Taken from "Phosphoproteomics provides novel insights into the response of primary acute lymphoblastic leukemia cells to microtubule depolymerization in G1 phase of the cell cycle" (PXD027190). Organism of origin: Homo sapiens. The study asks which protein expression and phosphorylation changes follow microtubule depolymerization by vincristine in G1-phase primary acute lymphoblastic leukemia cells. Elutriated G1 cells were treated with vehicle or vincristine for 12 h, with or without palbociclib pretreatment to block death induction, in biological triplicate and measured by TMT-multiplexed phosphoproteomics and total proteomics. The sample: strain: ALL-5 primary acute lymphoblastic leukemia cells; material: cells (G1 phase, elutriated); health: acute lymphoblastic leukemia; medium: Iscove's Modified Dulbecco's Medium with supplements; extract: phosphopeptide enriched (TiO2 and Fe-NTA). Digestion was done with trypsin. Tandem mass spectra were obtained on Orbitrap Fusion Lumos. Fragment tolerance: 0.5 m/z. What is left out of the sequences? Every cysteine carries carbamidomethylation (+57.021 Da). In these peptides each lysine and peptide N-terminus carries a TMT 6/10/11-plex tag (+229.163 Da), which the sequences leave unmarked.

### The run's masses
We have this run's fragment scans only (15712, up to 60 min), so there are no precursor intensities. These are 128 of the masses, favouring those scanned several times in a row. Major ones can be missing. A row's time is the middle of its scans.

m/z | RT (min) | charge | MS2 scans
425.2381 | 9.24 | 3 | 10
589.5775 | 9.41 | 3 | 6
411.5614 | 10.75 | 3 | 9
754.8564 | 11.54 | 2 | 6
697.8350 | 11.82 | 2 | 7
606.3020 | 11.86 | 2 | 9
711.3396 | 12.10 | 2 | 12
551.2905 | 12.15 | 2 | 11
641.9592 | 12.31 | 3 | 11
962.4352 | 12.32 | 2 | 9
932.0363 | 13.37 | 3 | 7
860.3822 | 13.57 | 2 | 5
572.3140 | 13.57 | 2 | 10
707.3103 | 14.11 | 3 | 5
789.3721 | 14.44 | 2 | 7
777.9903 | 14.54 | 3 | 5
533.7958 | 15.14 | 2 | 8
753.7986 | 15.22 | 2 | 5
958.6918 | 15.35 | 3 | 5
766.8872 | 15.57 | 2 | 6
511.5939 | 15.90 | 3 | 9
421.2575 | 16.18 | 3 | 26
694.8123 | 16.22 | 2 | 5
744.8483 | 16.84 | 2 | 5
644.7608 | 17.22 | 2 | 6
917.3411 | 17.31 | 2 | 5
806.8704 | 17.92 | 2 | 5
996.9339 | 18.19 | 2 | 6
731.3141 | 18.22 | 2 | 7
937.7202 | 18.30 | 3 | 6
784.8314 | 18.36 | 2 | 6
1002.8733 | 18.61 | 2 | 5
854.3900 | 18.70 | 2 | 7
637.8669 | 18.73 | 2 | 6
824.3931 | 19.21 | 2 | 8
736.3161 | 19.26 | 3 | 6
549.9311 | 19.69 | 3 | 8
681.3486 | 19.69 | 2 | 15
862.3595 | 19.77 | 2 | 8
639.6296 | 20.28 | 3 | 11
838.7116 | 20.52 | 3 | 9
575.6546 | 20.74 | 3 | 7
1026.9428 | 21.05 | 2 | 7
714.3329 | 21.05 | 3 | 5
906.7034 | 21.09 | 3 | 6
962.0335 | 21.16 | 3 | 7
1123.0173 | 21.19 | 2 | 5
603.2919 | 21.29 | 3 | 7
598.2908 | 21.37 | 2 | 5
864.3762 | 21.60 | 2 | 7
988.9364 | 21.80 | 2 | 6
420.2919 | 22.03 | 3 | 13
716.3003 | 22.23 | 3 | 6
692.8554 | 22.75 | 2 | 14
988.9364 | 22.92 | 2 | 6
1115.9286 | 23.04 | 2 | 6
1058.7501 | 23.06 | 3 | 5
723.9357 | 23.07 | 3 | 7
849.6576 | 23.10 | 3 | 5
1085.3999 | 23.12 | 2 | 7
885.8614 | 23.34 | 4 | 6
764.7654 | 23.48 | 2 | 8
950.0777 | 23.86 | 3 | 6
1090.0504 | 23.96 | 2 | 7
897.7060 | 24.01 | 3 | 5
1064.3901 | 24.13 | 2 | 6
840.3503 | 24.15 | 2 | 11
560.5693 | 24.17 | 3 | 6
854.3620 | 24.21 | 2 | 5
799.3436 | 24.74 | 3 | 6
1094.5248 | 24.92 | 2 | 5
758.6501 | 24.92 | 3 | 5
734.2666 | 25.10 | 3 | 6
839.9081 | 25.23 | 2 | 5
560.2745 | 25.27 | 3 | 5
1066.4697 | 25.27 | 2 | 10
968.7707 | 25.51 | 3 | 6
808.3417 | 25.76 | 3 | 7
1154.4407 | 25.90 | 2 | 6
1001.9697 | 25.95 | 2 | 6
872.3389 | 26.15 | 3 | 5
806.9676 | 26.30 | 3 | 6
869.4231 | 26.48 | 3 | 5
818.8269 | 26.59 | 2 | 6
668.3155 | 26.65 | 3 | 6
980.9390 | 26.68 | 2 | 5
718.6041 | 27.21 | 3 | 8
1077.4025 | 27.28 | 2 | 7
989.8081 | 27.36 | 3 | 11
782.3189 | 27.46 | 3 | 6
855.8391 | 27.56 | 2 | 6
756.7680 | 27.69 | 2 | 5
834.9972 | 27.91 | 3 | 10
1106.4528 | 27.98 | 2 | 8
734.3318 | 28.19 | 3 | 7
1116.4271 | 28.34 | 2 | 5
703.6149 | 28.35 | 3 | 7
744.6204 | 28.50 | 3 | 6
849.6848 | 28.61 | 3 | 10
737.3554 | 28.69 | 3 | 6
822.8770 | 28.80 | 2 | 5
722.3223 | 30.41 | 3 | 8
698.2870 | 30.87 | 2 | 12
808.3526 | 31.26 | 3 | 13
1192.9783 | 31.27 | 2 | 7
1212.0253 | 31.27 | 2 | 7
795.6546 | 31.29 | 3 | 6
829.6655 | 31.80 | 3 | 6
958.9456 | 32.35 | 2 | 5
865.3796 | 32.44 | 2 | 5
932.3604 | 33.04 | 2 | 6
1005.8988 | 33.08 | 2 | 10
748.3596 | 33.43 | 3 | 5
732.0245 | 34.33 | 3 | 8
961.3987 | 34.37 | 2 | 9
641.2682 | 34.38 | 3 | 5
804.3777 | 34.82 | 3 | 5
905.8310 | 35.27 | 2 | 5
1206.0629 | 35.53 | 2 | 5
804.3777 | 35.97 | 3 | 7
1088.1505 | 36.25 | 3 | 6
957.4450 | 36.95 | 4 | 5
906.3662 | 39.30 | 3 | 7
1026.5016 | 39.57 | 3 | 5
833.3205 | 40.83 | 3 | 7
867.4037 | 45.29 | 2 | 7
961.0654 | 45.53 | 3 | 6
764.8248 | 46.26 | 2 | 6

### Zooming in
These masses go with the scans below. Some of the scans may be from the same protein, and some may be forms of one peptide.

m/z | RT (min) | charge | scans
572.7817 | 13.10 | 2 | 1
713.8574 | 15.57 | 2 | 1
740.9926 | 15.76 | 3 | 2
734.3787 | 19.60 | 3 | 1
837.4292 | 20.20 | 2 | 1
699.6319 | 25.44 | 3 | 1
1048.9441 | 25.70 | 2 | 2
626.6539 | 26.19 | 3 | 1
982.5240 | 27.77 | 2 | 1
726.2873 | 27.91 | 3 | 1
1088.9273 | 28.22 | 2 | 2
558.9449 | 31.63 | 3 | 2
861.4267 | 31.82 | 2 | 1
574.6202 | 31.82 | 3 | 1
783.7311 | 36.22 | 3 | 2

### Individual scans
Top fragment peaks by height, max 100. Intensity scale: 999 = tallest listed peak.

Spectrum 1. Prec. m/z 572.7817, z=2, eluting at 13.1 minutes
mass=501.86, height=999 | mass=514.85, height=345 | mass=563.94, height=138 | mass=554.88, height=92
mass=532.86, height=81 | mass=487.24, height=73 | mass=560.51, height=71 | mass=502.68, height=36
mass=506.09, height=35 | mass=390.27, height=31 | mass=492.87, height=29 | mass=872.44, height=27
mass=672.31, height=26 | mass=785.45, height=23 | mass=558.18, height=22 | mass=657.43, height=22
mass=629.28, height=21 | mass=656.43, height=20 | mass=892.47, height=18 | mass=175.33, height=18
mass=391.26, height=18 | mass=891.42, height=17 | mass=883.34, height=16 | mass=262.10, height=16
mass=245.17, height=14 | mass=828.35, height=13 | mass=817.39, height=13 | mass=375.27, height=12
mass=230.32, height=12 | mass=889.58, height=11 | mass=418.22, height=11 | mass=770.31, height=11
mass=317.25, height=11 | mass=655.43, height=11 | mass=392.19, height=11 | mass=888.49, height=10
Candidate: STS[+79.9663]ANISR, secure, 98%
Fragment matches: 390.27 is a2+; 487.24 is b3-H3PO4+; 558.18 is b4-H3PO4+; 560.51 is y5+; 563.94 is prec-H2O++; 629.28 is y6-H3PO4+; 672.31 is b5-H3PO4+; 785.45 is b6-H3PO4+; 872.44 is b7-H3PO4+

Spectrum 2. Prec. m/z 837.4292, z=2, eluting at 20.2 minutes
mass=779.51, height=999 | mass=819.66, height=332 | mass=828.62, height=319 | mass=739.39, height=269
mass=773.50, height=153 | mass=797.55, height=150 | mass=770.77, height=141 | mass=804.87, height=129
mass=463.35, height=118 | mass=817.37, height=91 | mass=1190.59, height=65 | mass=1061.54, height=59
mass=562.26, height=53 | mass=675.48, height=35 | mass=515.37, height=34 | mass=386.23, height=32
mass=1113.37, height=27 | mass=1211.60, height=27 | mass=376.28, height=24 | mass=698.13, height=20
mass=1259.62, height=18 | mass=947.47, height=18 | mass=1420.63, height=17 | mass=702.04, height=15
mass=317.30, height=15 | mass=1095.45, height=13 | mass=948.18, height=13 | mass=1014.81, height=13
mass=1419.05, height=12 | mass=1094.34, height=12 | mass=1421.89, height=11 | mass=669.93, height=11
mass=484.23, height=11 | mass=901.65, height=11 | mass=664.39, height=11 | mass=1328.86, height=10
Candidate: SS[+79.9663]ENNGTLVSK, probable, 90%; or S[+79.9663]SENNGTLVSK, outside chance, 10%
Fragment matches for the first candidate: 376.28 is y1+; 386.23 is b2-H3PO4+; 463.35 is y2+; 484.23 is b2+; 515.37 is b3-H3PO4+; 562.26 is y3+; 675.48 is y4+; 828.62 is prec-H2O++; 1061.54 is y8+; 1113.37 is b9-H3PO4+; 1190.59 is y9+; 1211.60 is b9+; 1259.62 is y10-H3PO4+

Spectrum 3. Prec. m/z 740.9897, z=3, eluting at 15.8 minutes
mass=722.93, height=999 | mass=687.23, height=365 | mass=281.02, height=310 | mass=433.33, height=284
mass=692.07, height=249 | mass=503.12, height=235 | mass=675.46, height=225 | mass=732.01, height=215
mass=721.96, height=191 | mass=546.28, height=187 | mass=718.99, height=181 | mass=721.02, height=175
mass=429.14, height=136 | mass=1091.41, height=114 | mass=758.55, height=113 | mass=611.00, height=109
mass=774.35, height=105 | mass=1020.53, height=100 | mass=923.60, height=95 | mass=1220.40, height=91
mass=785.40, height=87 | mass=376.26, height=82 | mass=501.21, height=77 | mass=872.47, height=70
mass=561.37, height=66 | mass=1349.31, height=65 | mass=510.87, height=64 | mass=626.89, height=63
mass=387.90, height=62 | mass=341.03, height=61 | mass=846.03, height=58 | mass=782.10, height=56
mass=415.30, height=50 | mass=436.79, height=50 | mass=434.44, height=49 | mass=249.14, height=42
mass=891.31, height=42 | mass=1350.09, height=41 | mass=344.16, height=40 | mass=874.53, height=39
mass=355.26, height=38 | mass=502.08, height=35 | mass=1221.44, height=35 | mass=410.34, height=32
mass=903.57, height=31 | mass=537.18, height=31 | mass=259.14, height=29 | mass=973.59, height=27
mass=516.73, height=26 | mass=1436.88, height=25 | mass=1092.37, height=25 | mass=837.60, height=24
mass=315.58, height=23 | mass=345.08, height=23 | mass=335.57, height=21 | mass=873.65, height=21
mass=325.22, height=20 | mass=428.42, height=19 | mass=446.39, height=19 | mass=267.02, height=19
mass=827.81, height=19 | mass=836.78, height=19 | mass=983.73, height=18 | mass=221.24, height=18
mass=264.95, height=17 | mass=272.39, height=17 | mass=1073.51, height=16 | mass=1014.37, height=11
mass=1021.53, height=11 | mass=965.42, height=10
Candidate: ESDGASDEAEESGS[+79.9663]QGK, secure, 99%
Fragment matches: 281.02 is y3++ or b3++; 344.16 is y5-H3PO4++; 376.26 is y1+; 387.90 is y6-H3PO4++; 415.30 is y2-H2O+; 433.33 is y2+; 434.44 is y2+ 13C; 436.79 is y6++; 501.21 is y7++; 510.87 is b8++; 516.73 is y8-H3PO4++; 546.28 is b9++; 611.00 is b10++; 675.46 is b11++; 718.99 is b12++; 722.93 is y11++; 774.35 is y6-H3PO4+; 785.40 is y5+; 846.03 is b15-H3PO4++; 872.47 is y6+; 873.65 is y6+ 13C; 874.53 is b16-H3PO4++; 891.31 is b7+; 903.57 is y7-H3PO4+; 923.60 is b16++; 1020.53 is b8+; 1021.53 is b8+ 13C; 1091.41 is b9+; 1092.37 is b9+ 13C; 1220.40 is b10+; 1221.44 is b10+ 13C

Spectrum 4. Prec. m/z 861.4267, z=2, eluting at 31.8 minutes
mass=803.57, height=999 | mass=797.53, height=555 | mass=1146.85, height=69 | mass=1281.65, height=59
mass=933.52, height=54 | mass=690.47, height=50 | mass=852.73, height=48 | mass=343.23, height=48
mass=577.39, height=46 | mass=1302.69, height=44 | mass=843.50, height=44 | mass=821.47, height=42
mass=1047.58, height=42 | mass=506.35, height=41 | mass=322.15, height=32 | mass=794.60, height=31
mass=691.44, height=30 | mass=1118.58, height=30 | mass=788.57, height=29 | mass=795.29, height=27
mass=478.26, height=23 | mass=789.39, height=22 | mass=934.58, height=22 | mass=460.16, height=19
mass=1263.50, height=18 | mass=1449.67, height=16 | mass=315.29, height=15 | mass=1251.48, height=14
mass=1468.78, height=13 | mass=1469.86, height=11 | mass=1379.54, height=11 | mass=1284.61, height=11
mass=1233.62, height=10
Candidate: IYALNENVSS[+79.9663]FR, probable, 90%; or IYALNENVS[+79.9663]SFR, outside chance, 10%
Fragment matches for the first candidate: 315.29 is a1+; 322.15 is y2+; 343.23 is b1+; 478.26 is y4-H3PO4+; 506.35 is b2+; 690.47 is b4+; 933.52 is b6+; 1118.58 is y10-H3PO4+; 1146.85 is b8+; 1233.62 is b9+; 1281.65 is y11-H3PO4+; 1302.69 is b10-H3PO4+; 1449.67 is b11-H3PO4+

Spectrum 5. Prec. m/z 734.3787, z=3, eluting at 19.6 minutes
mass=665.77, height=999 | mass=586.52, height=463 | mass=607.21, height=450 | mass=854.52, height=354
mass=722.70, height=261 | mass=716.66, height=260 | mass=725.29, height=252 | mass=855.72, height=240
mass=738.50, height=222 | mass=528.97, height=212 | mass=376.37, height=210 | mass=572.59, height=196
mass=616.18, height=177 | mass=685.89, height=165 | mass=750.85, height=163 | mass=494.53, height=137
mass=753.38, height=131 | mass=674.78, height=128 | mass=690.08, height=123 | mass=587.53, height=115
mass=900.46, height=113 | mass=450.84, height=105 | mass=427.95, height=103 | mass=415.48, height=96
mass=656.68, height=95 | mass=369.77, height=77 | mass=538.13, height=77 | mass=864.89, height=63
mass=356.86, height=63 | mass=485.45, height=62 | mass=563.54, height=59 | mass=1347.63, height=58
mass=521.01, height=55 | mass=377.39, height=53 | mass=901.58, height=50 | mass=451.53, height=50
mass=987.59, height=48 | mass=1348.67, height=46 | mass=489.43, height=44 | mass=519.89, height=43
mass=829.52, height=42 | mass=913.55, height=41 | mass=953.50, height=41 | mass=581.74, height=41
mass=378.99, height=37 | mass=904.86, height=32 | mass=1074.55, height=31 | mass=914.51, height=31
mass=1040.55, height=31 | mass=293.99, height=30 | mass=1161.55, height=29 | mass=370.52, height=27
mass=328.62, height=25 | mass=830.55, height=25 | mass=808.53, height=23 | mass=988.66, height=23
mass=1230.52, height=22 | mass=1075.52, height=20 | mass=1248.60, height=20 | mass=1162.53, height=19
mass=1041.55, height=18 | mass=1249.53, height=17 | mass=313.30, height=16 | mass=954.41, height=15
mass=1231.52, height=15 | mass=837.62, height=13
Candidate: QGQSQAASSSSVTS[+79.9663]PIK, secure, 99%
Fragment matches: 293.99 is y3++; 376.37 is y1+; 378.99 is y5-H3PO4++; 415.48 is b2+ or b6++; 427.95 is y5++; 450.84 is b7++; 485.45 is b8-H2O++; 489.43 is y2+; 494.53 is b8++; 521.01 is y7++; 528.97 is b9-H2O++; 538.13 is b9++; 572.59 is b10-H2O++; 586.52 is y3+; 587.53 is y3+ 13C; 616.18 is b11-H2O++; 665.77 is b12-H2O++; 674.78 is b12++; 722.70 is y12++; 725.29 is b13++; 753.38 is y4+; 829.52 is b6+; 830.55 is b6+ 13C; 854.52 is y5+; 900.46 is b7+; 901.58 is b7+ 13C; 953.50 is y6+; 954.41 is y6+ 13C; 987.59 is b8+; 988.66 is b8+ 13C; 1040.55 is y7+; 1041.55 is y7+ 13C; 1074.55 is b9+; 1075.52 is b9+ 13C; 1161.55 is b10+; 1162.53 is b10+ 13C; 1248.60 is b11+; 1249.53 is b11+ 13C; 1347.63 is b12+; 1348.67 is b12+ 13C

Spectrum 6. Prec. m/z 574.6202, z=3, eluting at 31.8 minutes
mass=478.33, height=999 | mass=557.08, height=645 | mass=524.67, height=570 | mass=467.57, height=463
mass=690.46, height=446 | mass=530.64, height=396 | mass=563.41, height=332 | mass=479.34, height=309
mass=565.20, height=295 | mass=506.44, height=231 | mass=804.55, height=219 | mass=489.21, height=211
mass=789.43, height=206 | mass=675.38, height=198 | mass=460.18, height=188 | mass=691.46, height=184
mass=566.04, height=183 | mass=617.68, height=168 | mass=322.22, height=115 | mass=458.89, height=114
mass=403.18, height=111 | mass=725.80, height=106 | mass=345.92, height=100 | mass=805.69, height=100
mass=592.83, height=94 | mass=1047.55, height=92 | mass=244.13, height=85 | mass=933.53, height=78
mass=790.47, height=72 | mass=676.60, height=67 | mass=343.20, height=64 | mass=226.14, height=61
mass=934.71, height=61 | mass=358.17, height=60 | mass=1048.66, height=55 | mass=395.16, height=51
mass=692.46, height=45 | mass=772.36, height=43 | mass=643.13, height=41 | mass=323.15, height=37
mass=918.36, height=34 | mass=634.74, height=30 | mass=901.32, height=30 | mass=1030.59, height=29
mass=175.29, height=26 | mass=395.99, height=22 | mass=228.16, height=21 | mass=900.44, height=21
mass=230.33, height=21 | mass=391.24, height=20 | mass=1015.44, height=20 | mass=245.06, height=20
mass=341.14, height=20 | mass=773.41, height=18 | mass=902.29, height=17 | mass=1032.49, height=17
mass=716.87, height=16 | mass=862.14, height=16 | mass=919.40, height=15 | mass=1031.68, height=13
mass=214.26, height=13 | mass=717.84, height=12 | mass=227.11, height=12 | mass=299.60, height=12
Same neutral mass as scan 4, in a different charge state and at about the same time. Recurring here: that scan's b1+, b2+, b6+ and y2+.
Candidate: IYALNENVSS[+79.9663]FR, probable, 90%; or IYALNENVS[+79.9663]SFR, outside chance, 5%
Fragment matches for the first candidate: 175.29 is y1+; 322.22 is y2+; 343.20 is b1+; 345.92 is b4++; 391.24 is y3-H3PO4+; 395.16 is y6++; 460.18 is y7++; 467.57 is b6++; 478.33 is y4-H3PO4+ or a2+; 489.21 is y3+; 506.44 is b2+; 524.67 is b7++; 617.68 is b9++; 675.38 is y5+; 690.46 is b4+ or y11++; 725.80 is b11-H3PO4++; 772.36 is y6-NH3+; 773.41 is y6-NH3+ 13C; 789.43 is y6+; 790.47 is y6+ 13C; 804.55 is b5+; 805.69 is b5+ 13C; 900.44 is y7-H2O+; 918.36 is y7+; 919.40 is y7+ 13C; 933.53 is b6+; 1015.44 is y8-NH3+; 1030.59 is b7-NH3+; 1031.68 is b7-NH3+ 13C; 1032.49 is y8+; 1047.55 is b7+ or y9-H3PO4+

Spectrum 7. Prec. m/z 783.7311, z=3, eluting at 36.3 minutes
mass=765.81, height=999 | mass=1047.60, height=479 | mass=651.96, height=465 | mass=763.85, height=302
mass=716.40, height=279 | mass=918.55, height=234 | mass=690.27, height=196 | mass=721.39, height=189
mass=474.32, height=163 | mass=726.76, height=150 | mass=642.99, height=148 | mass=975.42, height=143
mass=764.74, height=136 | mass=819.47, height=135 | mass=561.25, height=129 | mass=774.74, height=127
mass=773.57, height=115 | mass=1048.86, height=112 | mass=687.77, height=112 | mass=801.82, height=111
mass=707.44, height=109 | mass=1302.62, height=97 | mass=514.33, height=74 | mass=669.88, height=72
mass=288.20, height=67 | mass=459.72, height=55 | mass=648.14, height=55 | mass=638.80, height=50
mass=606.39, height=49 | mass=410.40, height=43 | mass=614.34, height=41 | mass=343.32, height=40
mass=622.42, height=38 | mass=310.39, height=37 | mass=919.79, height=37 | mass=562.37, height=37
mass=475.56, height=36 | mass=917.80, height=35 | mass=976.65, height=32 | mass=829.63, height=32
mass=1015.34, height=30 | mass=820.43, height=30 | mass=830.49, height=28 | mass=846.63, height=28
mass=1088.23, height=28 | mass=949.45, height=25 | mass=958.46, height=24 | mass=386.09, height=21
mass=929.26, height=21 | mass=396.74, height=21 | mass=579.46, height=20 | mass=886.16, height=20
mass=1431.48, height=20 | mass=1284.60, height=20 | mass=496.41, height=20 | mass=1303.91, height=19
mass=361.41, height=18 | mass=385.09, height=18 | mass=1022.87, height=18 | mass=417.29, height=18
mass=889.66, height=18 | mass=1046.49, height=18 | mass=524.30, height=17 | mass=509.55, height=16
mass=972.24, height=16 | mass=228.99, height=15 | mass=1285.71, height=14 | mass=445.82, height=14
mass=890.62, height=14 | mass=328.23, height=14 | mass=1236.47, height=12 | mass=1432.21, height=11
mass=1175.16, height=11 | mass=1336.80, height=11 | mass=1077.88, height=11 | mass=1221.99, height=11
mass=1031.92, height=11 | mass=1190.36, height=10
Candidate: LPS[+79.9663]IVVEPTEGEVESGELR, secure, 98%
Fragment matches: 288.20 is y2+; 343.32 is b1+; 474.32 is y4+; 561.25 is y5+; 562.37 is y5+ 13C; 579.46 is a3+; 614.34 is b9-H2O++; 622.42 is b4-H3PO4+; 638.80 is b10-H3PO4++; 642.99 is y12-H2O++; 651.96 is y12++; 687.77 is b10++; 690.27 is y6+; 707.44 is b11-H2O++ or y13-H2O++; 716.40 is y13++ or b11++; 721.39 is b5-H3PO4+; 765.81 is y14++; 819.47 is b5+; 820.43 is b5+ 13C; 918.55 is b6+ or y8+; 975.42 is y9+; 1047.60 is b7+; 1088.23 is b18++; 1302.62 is y12+

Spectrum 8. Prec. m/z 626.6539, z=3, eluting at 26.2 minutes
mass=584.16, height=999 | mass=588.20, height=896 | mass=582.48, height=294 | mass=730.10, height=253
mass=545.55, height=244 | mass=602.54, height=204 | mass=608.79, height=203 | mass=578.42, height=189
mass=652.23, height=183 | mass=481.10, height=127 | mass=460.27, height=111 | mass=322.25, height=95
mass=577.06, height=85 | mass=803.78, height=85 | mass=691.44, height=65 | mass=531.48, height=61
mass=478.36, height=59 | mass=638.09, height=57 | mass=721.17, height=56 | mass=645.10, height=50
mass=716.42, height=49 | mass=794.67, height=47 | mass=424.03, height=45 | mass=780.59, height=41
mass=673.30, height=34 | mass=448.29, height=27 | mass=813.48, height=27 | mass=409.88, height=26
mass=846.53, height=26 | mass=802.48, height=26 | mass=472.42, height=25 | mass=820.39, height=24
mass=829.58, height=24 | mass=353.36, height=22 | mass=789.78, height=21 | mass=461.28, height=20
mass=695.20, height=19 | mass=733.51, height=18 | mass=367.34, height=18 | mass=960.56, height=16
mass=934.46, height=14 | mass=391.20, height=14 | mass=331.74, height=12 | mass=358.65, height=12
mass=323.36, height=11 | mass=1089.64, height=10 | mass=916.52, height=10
Compared with scan 4, this peptide measures about 156.10 Da heavier. Shared peaks include scan 4's y2+. Shifted by that mass: scan 4's b4+ to 846.53 (b5+ here), b6+ to 1089.64 (b7+ here).
Candidate: RIYALNENVSS[+79.9663]FR, probable, 95%
Fragment matches: 322.25 is y2+; 391.20 is y3-H3PO4+; 424.03 is b5++; 478.36 is y4-H3PO4+; 481.10 is b6++; 545.55 is b7++; 602.54 is b8++; 608.79 is y10++; 652.23 is b9++; 691.44 is y6-H3PO4+; 716.42 is b4-NH3+; 730.10 is b11-H3PO4++; 733.51 is b4+; 803.78 is b12-H3PO4++; 820.39 is y7-H3PO4+; 829.58 is b5-NH3+; 846.53 is b5+; 934.46 is y8-H3PO4+; 960.56 is b6+; 1089.64 is b7+

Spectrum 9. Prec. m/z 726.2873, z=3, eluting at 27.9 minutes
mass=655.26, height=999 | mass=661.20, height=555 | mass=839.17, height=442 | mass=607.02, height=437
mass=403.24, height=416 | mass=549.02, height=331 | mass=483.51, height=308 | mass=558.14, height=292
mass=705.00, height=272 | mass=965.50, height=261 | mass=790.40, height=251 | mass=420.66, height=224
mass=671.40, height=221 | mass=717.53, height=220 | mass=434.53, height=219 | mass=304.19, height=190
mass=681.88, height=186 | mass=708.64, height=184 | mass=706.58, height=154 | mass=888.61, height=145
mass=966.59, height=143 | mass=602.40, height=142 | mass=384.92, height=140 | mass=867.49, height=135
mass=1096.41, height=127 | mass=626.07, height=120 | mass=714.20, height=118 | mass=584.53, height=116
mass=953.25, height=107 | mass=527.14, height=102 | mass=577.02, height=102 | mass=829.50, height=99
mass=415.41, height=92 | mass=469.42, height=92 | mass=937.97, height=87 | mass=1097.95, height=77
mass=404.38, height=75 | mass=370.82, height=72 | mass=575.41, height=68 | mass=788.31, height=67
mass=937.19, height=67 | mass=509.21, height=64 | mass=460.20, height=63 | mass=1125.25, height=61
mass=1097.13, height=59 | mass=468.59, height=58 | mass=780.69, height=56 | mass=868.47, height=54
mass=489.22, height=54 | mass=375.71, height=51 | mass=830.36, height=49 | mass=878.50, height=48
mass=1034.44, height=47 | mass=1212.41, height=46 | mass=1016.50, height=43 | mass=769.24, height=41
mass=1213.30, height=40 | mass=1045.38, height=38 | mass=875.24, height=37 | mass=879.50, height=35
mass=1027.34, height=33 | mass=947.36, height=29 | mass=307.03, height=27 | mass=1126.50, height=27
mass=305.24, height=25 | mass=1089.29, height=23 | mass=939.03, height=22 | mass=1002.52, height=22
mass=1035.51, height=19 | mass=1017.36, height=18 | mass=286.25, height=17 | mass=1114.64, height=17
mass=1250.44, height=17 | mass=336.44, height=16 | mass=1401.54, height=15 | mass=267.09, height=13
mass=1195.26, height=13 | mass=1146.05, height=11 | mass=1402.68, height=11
Candidate: DGSIS[+79.9663]PVSS[+79.9663]ECS[+79.9663]VVER, favoured, 70%; or DGSIS[+79.9663]PVS[+79.9663]SECS[+79.9663]VVER, outside chance, 25%
Fragment matches for the first candidate: 304.19 is y2+; 403.24 is y3+; 404.38 is y3+ 13C; 415.41 is y6++; 483.51 is b7++; 489.22 is b3+; 527.14 is b8++; 602.40 is b4+; 607.02 is y9++; 626.07 is b10-H3PO4++; 671.40 is b5-H3PO4+; 705.00 is y11++; 769.24 is b5+; 788.31 is y12++; 829.50 is y6+ or b12-H2O++; 839.17 is b13-H3PO4++ or y14-H3PO4++; 867.49 is b7-H3PO4+; 868.47 is b7-H3PO4+ 13C; 888.61 is y14++ or b14-H3PO4++; 953.25 is b15-H3PO4++; 965.50 is b7+; 966.59 is b7+ 13C; 1027.34 is y8-H3PO4+; 1034.44 is b8-H2O+; 1035.51 is b8-H2O+ 13C; 1125.25 is y8+; 1212.41 is y9+; 1213.30 is y9+ 13C; 1250.44 is b10-H3PO4+

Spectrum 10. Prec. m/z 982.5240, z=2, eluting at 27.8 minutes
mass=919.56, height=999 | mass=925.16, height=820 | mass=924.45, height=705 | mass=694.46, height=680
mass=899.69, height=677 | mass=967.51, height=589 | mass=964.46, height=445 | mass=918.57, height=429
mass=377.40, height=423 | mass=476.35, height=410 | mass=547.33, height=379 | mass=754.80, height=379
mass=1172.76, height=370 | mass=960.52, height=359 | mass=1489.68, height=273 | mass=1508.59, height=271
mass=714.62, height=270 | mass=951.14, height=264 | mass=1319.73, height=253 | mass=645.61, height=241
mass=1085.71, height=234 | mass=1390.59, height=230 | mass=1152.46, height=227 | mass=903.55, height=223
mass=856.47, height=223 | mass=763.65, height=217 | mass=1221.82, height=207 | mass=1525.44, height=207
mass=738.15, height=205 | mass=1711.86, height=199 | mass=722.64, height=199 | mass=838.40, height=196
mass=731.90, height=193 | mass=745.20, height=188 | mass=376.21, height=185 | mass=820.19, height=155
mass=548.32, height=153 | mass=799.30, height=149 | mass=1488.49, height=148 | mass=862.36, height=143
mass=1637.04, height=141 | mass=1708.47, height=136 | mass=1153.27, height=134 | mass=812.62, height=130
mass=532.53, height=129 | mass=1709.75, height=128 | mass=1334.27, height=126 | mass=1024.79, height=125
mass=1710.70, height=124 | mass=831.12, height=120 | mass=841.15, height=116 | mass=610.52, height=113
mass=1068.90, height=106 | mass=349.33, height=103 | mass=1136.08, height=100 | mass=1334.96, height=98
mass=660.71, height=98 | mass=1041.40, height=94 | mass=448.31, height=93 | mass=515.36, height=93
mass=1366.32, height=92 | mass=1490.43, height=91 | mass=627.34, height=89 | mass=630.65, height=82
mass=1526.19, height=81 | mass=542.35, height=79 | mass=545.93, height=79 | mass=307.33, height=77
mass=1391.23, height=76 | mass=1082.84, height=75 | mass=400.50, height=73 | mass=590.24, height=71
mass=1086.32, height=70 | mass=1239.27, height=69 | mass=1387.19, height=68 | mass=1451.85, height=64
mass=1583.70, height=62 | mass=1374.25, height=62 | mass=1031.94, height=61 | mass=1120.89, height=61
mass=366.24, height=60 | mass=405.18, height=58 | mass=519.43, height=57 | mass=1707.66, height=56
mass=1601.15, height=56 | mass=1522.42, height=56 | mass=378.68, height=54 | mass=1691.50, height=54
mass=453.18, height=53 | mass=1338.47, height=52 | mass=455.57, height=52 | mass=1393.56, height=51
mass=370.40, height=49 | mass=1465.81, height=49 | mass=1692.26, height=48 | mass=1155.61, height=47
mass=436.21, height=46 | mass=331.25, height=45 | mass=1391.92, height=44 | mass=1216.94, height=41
Candidate: FVAFSGEGQS[+79.9663]LRK, secure, 99%
Fragment matches: 349.33 is a1+; 376.21 is y1+; 377.40 is b1+; 448.31 is a2+; 476.35 is b2+; 519.43 is a3+; 532.53 is y2+; 547.33 is b3+; 548.32 is b3+ 13C; 645.61 is y3+; 694.46 is b4+; 714.62 is y4-H3PO4+; 745.20 is y11++; 763.65 is b5-H2O+; 812.62 is y4+; 838.40 is b6+; 899.69 is y6-H3PO4+; 967.51 is b7+; 1085.71 is y8-H3PO4+; 1152.46 is b9+; 1153.27 is b9+ 13C; 1172.76 is y9-H3PO4+; 1221.82 is b10-H3PO4+; 1319.73 is y10-H3PO4+ or b10+; 1489.68 is y12-H3PO4+

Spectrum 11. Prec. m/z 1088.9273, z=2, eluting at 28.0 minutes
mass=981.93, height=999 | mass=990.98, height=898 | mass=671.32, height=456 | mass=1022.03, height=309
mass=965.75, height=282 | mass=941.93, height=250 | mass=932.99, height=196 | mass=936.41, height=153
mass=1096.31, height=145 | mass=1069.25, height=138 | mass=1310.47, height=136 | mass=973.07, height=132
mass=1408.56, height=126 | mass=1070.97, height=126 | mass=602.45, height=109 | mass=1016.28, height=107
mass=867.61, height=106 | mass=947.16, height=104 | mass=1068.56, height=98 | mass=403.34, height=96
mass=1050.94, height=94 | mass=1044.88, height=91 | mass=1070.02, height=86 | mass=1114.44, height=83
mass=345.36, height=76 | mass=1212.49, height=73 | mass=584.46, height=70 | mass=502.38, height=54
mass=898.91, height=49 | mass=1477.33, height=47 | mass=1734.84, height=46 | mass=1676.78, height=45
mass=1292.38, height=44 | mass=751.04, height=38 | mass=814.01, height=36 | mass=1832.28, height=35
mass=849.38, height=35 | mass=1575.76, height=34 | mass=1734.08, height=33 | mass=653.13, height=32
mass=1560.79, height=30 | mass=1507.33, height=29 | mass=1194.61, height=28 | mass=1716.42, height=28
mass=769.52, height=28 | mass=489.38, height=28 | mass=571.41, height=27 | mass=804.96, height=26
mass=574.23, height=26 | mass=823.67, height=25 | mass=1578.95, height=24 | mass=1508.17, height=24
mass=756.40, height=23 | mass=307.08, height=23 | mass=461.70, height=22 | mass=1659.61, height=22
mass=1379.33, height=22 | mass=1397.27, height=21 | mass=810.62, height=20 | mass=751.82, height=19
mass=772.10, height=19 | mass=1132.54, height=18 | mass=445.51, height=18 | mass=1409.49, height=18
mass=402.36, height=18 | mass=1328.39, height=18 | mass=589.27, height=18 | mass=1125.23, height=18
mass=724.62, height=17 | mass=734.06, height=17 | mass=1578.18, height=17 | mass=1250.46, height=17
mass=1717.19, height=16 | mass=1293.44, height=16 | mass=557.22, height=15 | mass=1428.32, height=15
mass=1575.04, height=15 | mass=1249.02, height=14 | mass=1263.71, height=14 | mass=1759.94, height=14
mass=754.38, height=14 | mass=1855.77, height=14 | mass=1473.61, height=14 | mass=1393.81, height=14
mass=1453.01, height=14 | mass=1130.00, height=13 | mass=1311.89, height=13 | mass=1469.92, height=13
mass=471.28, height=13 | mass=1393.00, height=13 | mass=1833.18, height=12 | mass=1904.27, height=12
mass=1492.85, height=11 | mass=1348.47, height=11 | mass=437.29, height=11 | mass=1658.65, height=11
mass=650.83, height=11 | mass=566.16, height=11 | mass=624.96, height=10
Candidate: DGSIS[+79.9663]PVS[+79.9663]SECS[+79.9663]VVER, uncertain, 55%; or DGSIS[+79.9663]PVSS[+79.9663]ECS[+79.9663]VVER, outside chance, 35%
Fragment matches for the first candidate: 345.36 is b1+; 403.34 is y3+; 489.38 is b3+; 502.38 is y4+; 571.41 is y5-H3PO4+; 584.46 is b4-H2O+; 602.45 is b4+; 671.32 is b5-H3PO4+; 769.52 is b5+; 867.61 is b7-H3PO4+; 965.75 is b7+; 1114.44 is y9-H3PO4+ or b8-H2O+; 1194.61 is y9-H2O+; 1212.49 is y9+; 1310.47 is y11-H3PO4+; 1408.56 is y11+; 1409.49 is y11+ 13C; 1575.76 is y12+; 1676.78 is b13-H3PO4+; 1734.84 is y15-H3PO4+

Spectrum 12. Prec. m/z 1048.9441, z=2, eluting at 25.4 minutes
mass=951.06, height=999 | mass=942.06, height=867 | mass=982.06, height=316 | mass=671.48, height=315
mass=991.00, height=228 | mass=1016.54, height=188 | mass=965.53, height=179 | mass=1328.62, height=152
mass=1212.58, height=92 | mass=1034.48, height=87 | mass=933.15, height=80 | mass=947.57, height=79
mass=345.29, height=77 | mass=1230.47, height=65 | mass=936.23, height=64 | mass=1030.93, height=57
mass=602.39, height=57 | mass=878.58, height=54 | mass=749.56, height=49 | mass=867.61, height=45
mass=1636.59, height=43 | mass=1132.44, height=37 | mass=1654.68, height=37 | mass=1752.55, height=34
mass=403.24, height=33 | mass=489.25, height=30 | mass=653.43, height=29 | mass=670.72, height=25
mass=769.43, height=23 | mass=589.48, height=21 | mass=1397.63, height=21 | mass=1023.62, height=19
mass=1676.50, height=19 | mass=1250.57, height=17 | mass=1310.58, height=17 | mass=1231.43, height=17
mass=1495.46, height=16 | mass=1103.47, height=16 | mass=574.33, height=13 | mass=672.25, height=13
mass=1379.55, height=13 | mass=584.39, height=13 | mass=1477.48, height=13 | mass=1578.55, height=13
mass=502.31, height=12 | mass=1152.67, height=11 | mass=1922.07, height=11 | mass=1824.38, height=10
Candidate: DGSIS[+79.9663]PVSS[+79.9663]ECSVVER, favoured, 70%; or DGSIS[+79.9663]PVS[+79.9663]SECSVVER, outside chance, 25%
Fragment matches for the first candidate: 345.29 is b1+; 403.24 is y3+; 489.25 is b3+; 502.31 is y4+; 584.39 is b4-H2O+; 589.48 is y5+; 602.39 is b4+; 671.48 is b5-H3PO4+; 749.56 is y6+; 769.43 is b5+; 867.61 is b7-H3PO4+; 878.58 is y7+; 965.53 is b7+; 1034.48 is y9-H3PO4+; 1132.44 is y9+; 1250.57 is b10-H3PO4+; 1310.58 is y11-H2O+; 1328.62 is y11+; 1397.63 is y12-H3PO4+; 1654.68 is y15-H3PO4+

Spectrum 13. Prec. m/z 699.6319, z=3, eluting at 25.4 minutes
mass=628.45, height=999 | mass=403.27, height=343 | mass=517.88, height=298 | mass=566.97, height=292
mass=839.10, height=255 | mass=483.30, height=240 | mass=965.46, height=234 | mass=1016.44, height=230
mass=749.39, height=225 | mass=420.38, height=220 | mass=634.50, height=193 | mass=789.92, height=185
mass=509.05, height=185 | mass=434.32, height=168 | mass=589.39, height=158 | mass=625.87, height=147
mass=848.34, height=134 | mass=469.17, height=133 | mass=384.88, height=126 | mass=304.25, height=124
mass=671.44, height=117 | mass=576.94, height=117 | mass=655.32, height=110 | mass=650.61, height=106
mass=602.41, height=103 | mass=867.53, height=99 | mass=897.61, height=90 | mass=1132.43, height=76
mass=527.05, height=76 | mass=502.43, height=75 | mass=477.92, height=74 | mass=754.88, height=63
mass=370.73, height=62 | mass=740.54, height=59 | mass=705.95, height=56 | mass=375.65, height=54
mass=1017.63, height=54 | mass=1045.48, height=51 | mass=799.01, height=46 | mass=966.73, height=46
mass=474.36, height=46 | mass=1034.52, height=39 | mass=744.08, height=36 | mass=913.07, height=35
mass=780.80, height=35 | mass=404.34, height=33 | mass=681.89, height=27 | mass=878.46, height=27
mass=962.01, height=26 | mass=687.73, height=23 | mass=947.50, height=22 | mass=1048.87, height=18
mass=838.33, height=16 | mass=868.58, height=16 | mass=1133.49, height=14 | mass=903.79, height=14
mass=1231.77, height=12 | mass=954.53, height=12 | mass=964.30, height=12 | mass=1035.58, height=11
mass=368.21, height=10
Candidate: DGSIS[+79.9663]PVSS[+79.9663]ECSVVER, probable, 95%
Fragment matches: 304.25 is y2+; 403.27 is y3+; 404.34 is y3+ 13C; 474.36 is y8-H3PO4++; 477.92 is b8-H3PO4++; 483.30 is b7++; 502.43 is y4+; 517.88 is y9-H3PO4++ or b8-H2O++; 566.97 is y9++; 589.39 is y5+; 602.41 is b4+; 625.87 is b10-H3PO4++; 671.44 is b5-H3PO4+; 705.95 is b11-H3PO4++; 749.39 is y6+; 754.88 is b11++; 799.01 is b13-H3PO4++; 839.10 is b13-H2O++; 867.53 is b7-H3PO4+; 868.58 is b7-H3PO4+ 13C; 878.46 is y7+; 897.61 is b14++; 913.07 is b15-H3PO4++; 954.53 is b8-H3PO4+; 962.01 is b15++; 965.46 is b7+; 1045.48 is y8+; 1132.43 is y9+

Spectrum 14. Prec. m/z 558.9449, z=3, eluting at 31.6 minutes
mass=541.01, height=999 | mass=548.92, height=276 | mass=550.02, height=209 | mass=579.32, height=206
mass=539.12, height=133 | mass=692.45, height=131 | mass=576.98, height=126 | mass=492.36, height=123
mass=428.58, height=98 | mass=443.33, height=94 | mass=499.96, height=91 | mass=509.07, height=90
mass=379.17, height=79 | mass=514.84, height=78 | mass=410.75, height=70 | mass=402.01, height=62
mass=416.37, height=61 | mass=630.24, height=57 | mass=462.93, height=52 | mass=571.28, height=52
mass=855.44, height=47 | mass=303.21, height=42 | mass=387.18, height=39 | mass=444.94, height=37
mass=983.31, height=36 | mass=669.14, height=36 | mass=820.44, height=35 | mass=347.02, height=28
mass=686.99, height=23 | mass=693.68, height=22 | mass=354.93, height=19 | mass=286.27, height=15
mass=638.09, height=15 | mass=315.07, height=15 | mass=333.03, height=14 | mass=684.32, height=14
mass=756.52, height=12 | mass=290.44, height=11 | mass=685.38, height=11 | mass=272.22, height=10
Candidate: SNS[+79.9663]AWQIYLQR, uncertain, 55%; or S[+79.9663]NSAWQIYLQR, uncertain, 45%
Fragment matches for the first candidate: 303.21 is y2+; 347.02 is y5++; 379.17 is b5-H3PO4++; 410.75 is y6++; 416.37 is y3+; 428.58 is b5++; 443.33 is b6-H3PO4++; 492.36 is b6++; 499.96 is b7-H3PO4++; 539.12 is y8++; 548.92 is b7++; 571.28 is b4-H3PO4+; 579.32 is y4+; 630.24 is b8++; 686.99 is b9++; 692.45 is y5+; 820.44 is y6+; 855.44 is b5+; 983.31 is b6+

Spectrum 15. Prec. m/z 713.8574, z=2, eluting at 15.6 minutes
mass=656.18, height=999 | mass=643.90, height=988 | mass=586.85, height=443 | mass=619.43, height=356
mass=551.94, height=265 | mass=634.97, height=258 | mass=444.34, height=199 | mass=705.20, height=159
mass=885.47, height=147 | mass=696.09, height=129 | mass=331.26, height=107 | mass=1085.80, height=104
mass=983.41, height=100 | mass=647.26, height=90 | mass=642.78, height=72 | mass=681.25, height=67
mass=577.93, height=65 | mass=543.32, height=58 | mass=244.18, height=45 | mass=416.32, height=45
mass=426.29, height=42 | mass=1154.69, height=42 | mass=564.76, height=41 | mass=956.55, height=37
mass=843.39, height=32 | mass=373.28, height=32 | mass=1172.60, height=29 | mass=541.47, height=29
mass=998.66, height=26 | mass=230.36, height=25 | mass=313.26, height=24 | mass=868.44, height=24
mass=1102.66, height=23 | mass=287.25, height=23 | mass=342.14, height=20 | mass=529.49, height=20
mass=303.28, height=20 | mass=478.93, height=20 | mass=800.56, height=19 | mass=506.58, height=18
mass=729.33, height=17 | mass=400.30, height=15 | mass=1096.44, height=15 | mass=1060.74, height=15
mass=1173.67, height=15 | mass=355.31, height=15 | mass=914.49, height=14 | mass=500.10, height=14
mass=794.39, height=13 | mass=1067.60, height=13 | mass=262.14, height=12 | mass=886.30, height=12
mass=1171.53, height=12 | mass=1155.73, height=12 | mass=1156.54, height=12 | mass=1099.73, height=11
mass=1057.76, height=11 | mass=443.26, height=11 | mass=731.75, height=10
Candidate: TIPVCRES[+79.9663]R, secure, 99%
Fragment matches: 244.18 is y2-H3PO4+; 331.26 is b1+; 342.14 is y2+; 373.28 is y3-H3PO4+; 416.32 is a2+; 426.29 is b2-H2O+; 444.34 is b2+; 541.47 is b3+; 543.32 is b7++; 577.93 is b8-H3PO4++; 705.20 is prec-H2O++; 868.44 is y6-H2O+; 885.47 is y7-H3PO4+; 886.30 is y7-H3PO4+ 13C; 956.55 is b6+; 983.41 is y7+; 998.66 is y8-H3PO4+; 1085.80 is b7+; 1154.69 is b8-H3PO4+; 1155.73 is b8-H3PO4+ 13C

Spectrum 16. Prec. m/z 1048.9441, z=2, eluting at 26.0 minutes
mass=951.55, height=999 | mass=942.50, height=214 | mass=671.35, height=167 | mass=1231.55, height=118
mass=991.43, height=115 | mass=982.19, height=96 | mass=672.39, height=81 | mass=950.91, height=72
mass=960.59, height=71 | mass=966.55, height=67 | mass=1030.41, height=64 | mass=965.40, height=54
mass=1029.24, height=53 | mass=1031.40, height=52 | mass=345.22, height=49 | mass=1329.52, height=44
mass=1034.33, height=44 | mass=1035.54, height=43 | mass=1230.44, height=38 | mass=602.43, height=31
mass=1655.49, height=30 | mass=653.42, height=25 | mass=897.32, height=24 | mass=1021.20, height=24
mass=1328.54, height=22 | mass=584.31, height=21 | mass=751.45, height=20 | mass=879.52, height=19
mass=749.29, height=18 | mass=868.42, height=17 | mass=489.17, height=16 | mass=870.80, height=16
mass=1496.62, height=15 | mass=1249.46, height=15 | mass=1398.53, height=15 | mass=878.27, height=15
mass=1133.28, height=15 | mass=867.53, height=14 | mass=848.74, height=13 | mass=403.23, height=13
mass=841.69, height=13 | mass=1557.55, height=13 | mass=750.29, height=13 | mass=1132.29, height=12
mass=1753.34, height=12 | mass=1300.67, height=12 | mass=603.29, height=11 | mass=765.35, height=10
Candidate: DGSIS[+79.9663]PVSS[+79.9663]ECSVVER, uncertain, 45%; or DGSIS[+79.9663]PVS[+79.9663]SECSVVER, uncertain, 45%; or DGSIS[+79.9663]PVSSECS[+79.9663]VVER, outside chance, 5%
Fragment matches for the first candidate: 345.22 is b1+; 403.23 is y3+; 584.31 is b4-H2O+; 602.43 is b4+; 603.29 is b4+ 13C; 671.35 is b5-H3PO4+; 672.39 is b5-H3PO4+ 13C; 751.45 is b5-H2O+; 867.53 is b7-H3PO4+; 965.40 is b7+; 1231.55 is y10+; 1328.54 is y11+

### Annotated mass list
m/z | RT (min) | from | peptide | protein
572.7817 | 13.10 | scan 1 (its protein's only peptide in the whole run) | STS[+79.9663]ANISR | KCNQ5 (rests on one peptide)
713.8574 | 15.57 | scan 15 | TIPVCRES[+79.9663]R | ZBTB44
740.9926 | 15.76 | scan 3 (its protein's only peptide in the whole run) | ESDGASDEAEESGS[+79.9663]QGK | PPM1B (rests on one peptide)
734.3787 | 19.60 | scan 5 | QGQSQAASSSSVTS[+79.9663]PIK | CCNT2
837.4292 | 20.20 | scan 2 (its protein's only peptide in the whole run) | SS[+79.9663]ENNGTLVSK (site uncertain) | KDM3A (rests on one peptide)
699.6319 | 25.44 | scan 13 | DGSIS[+79.9663]PVSS[+79.9663]ECSVVER | ZBTB44
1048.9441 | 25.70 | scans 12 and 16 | DGSIS[+79.9663]PVSS[+79.9663]ECSVVER (site uncertain) | ZBTB44
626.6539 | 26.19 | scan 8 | RIYALNENVSS[+79.9663]FR | UVRAG
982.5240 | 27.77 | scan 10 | FVAFSGEGQS[+79.9663]LRK | UFD1
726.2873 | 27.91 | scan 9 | DGSIS[+79.9663]PVSS[+79.9663]ECS[+79.9663]VVER (site uncertain) | ZBTB44
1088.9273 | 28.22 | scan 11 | DGSIS[+79.9663]PVS[+79.9663]SECS[+79.9663]VVER (site uncertain) | ZBTB44
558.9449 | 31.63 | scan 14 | SNS[+79.9663]AWQIYLQR (site uncertain) | MINK1
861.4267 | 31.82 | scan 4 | IYALNENVSS[+79.9663]FR (site uncertain) | UVRAG
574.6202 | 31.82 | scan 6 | IYALNENVSS[+79.9663]FR (site uncertain) | UVRAG
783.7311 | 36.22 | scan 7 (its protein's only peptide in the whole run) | LPS[+79.9663]IVVEPTEGEVESGELR | LBH (rests on one peptide)

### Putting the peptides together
- Scans 4, 6 and 8: 2 peptides of UV radiation resistance-associated gene protein (UVRAG, Q9P2Y5). These scans cover residues 679-691 of its 699 residues.
- Scans 9, 11, 12, 13, 15 and 16: 2 peptides of Zinc finger and BTB domain-containing protein 44 (ZBTB44, Q8NCP5). These scans cover residues 157-181 of its 570 residues.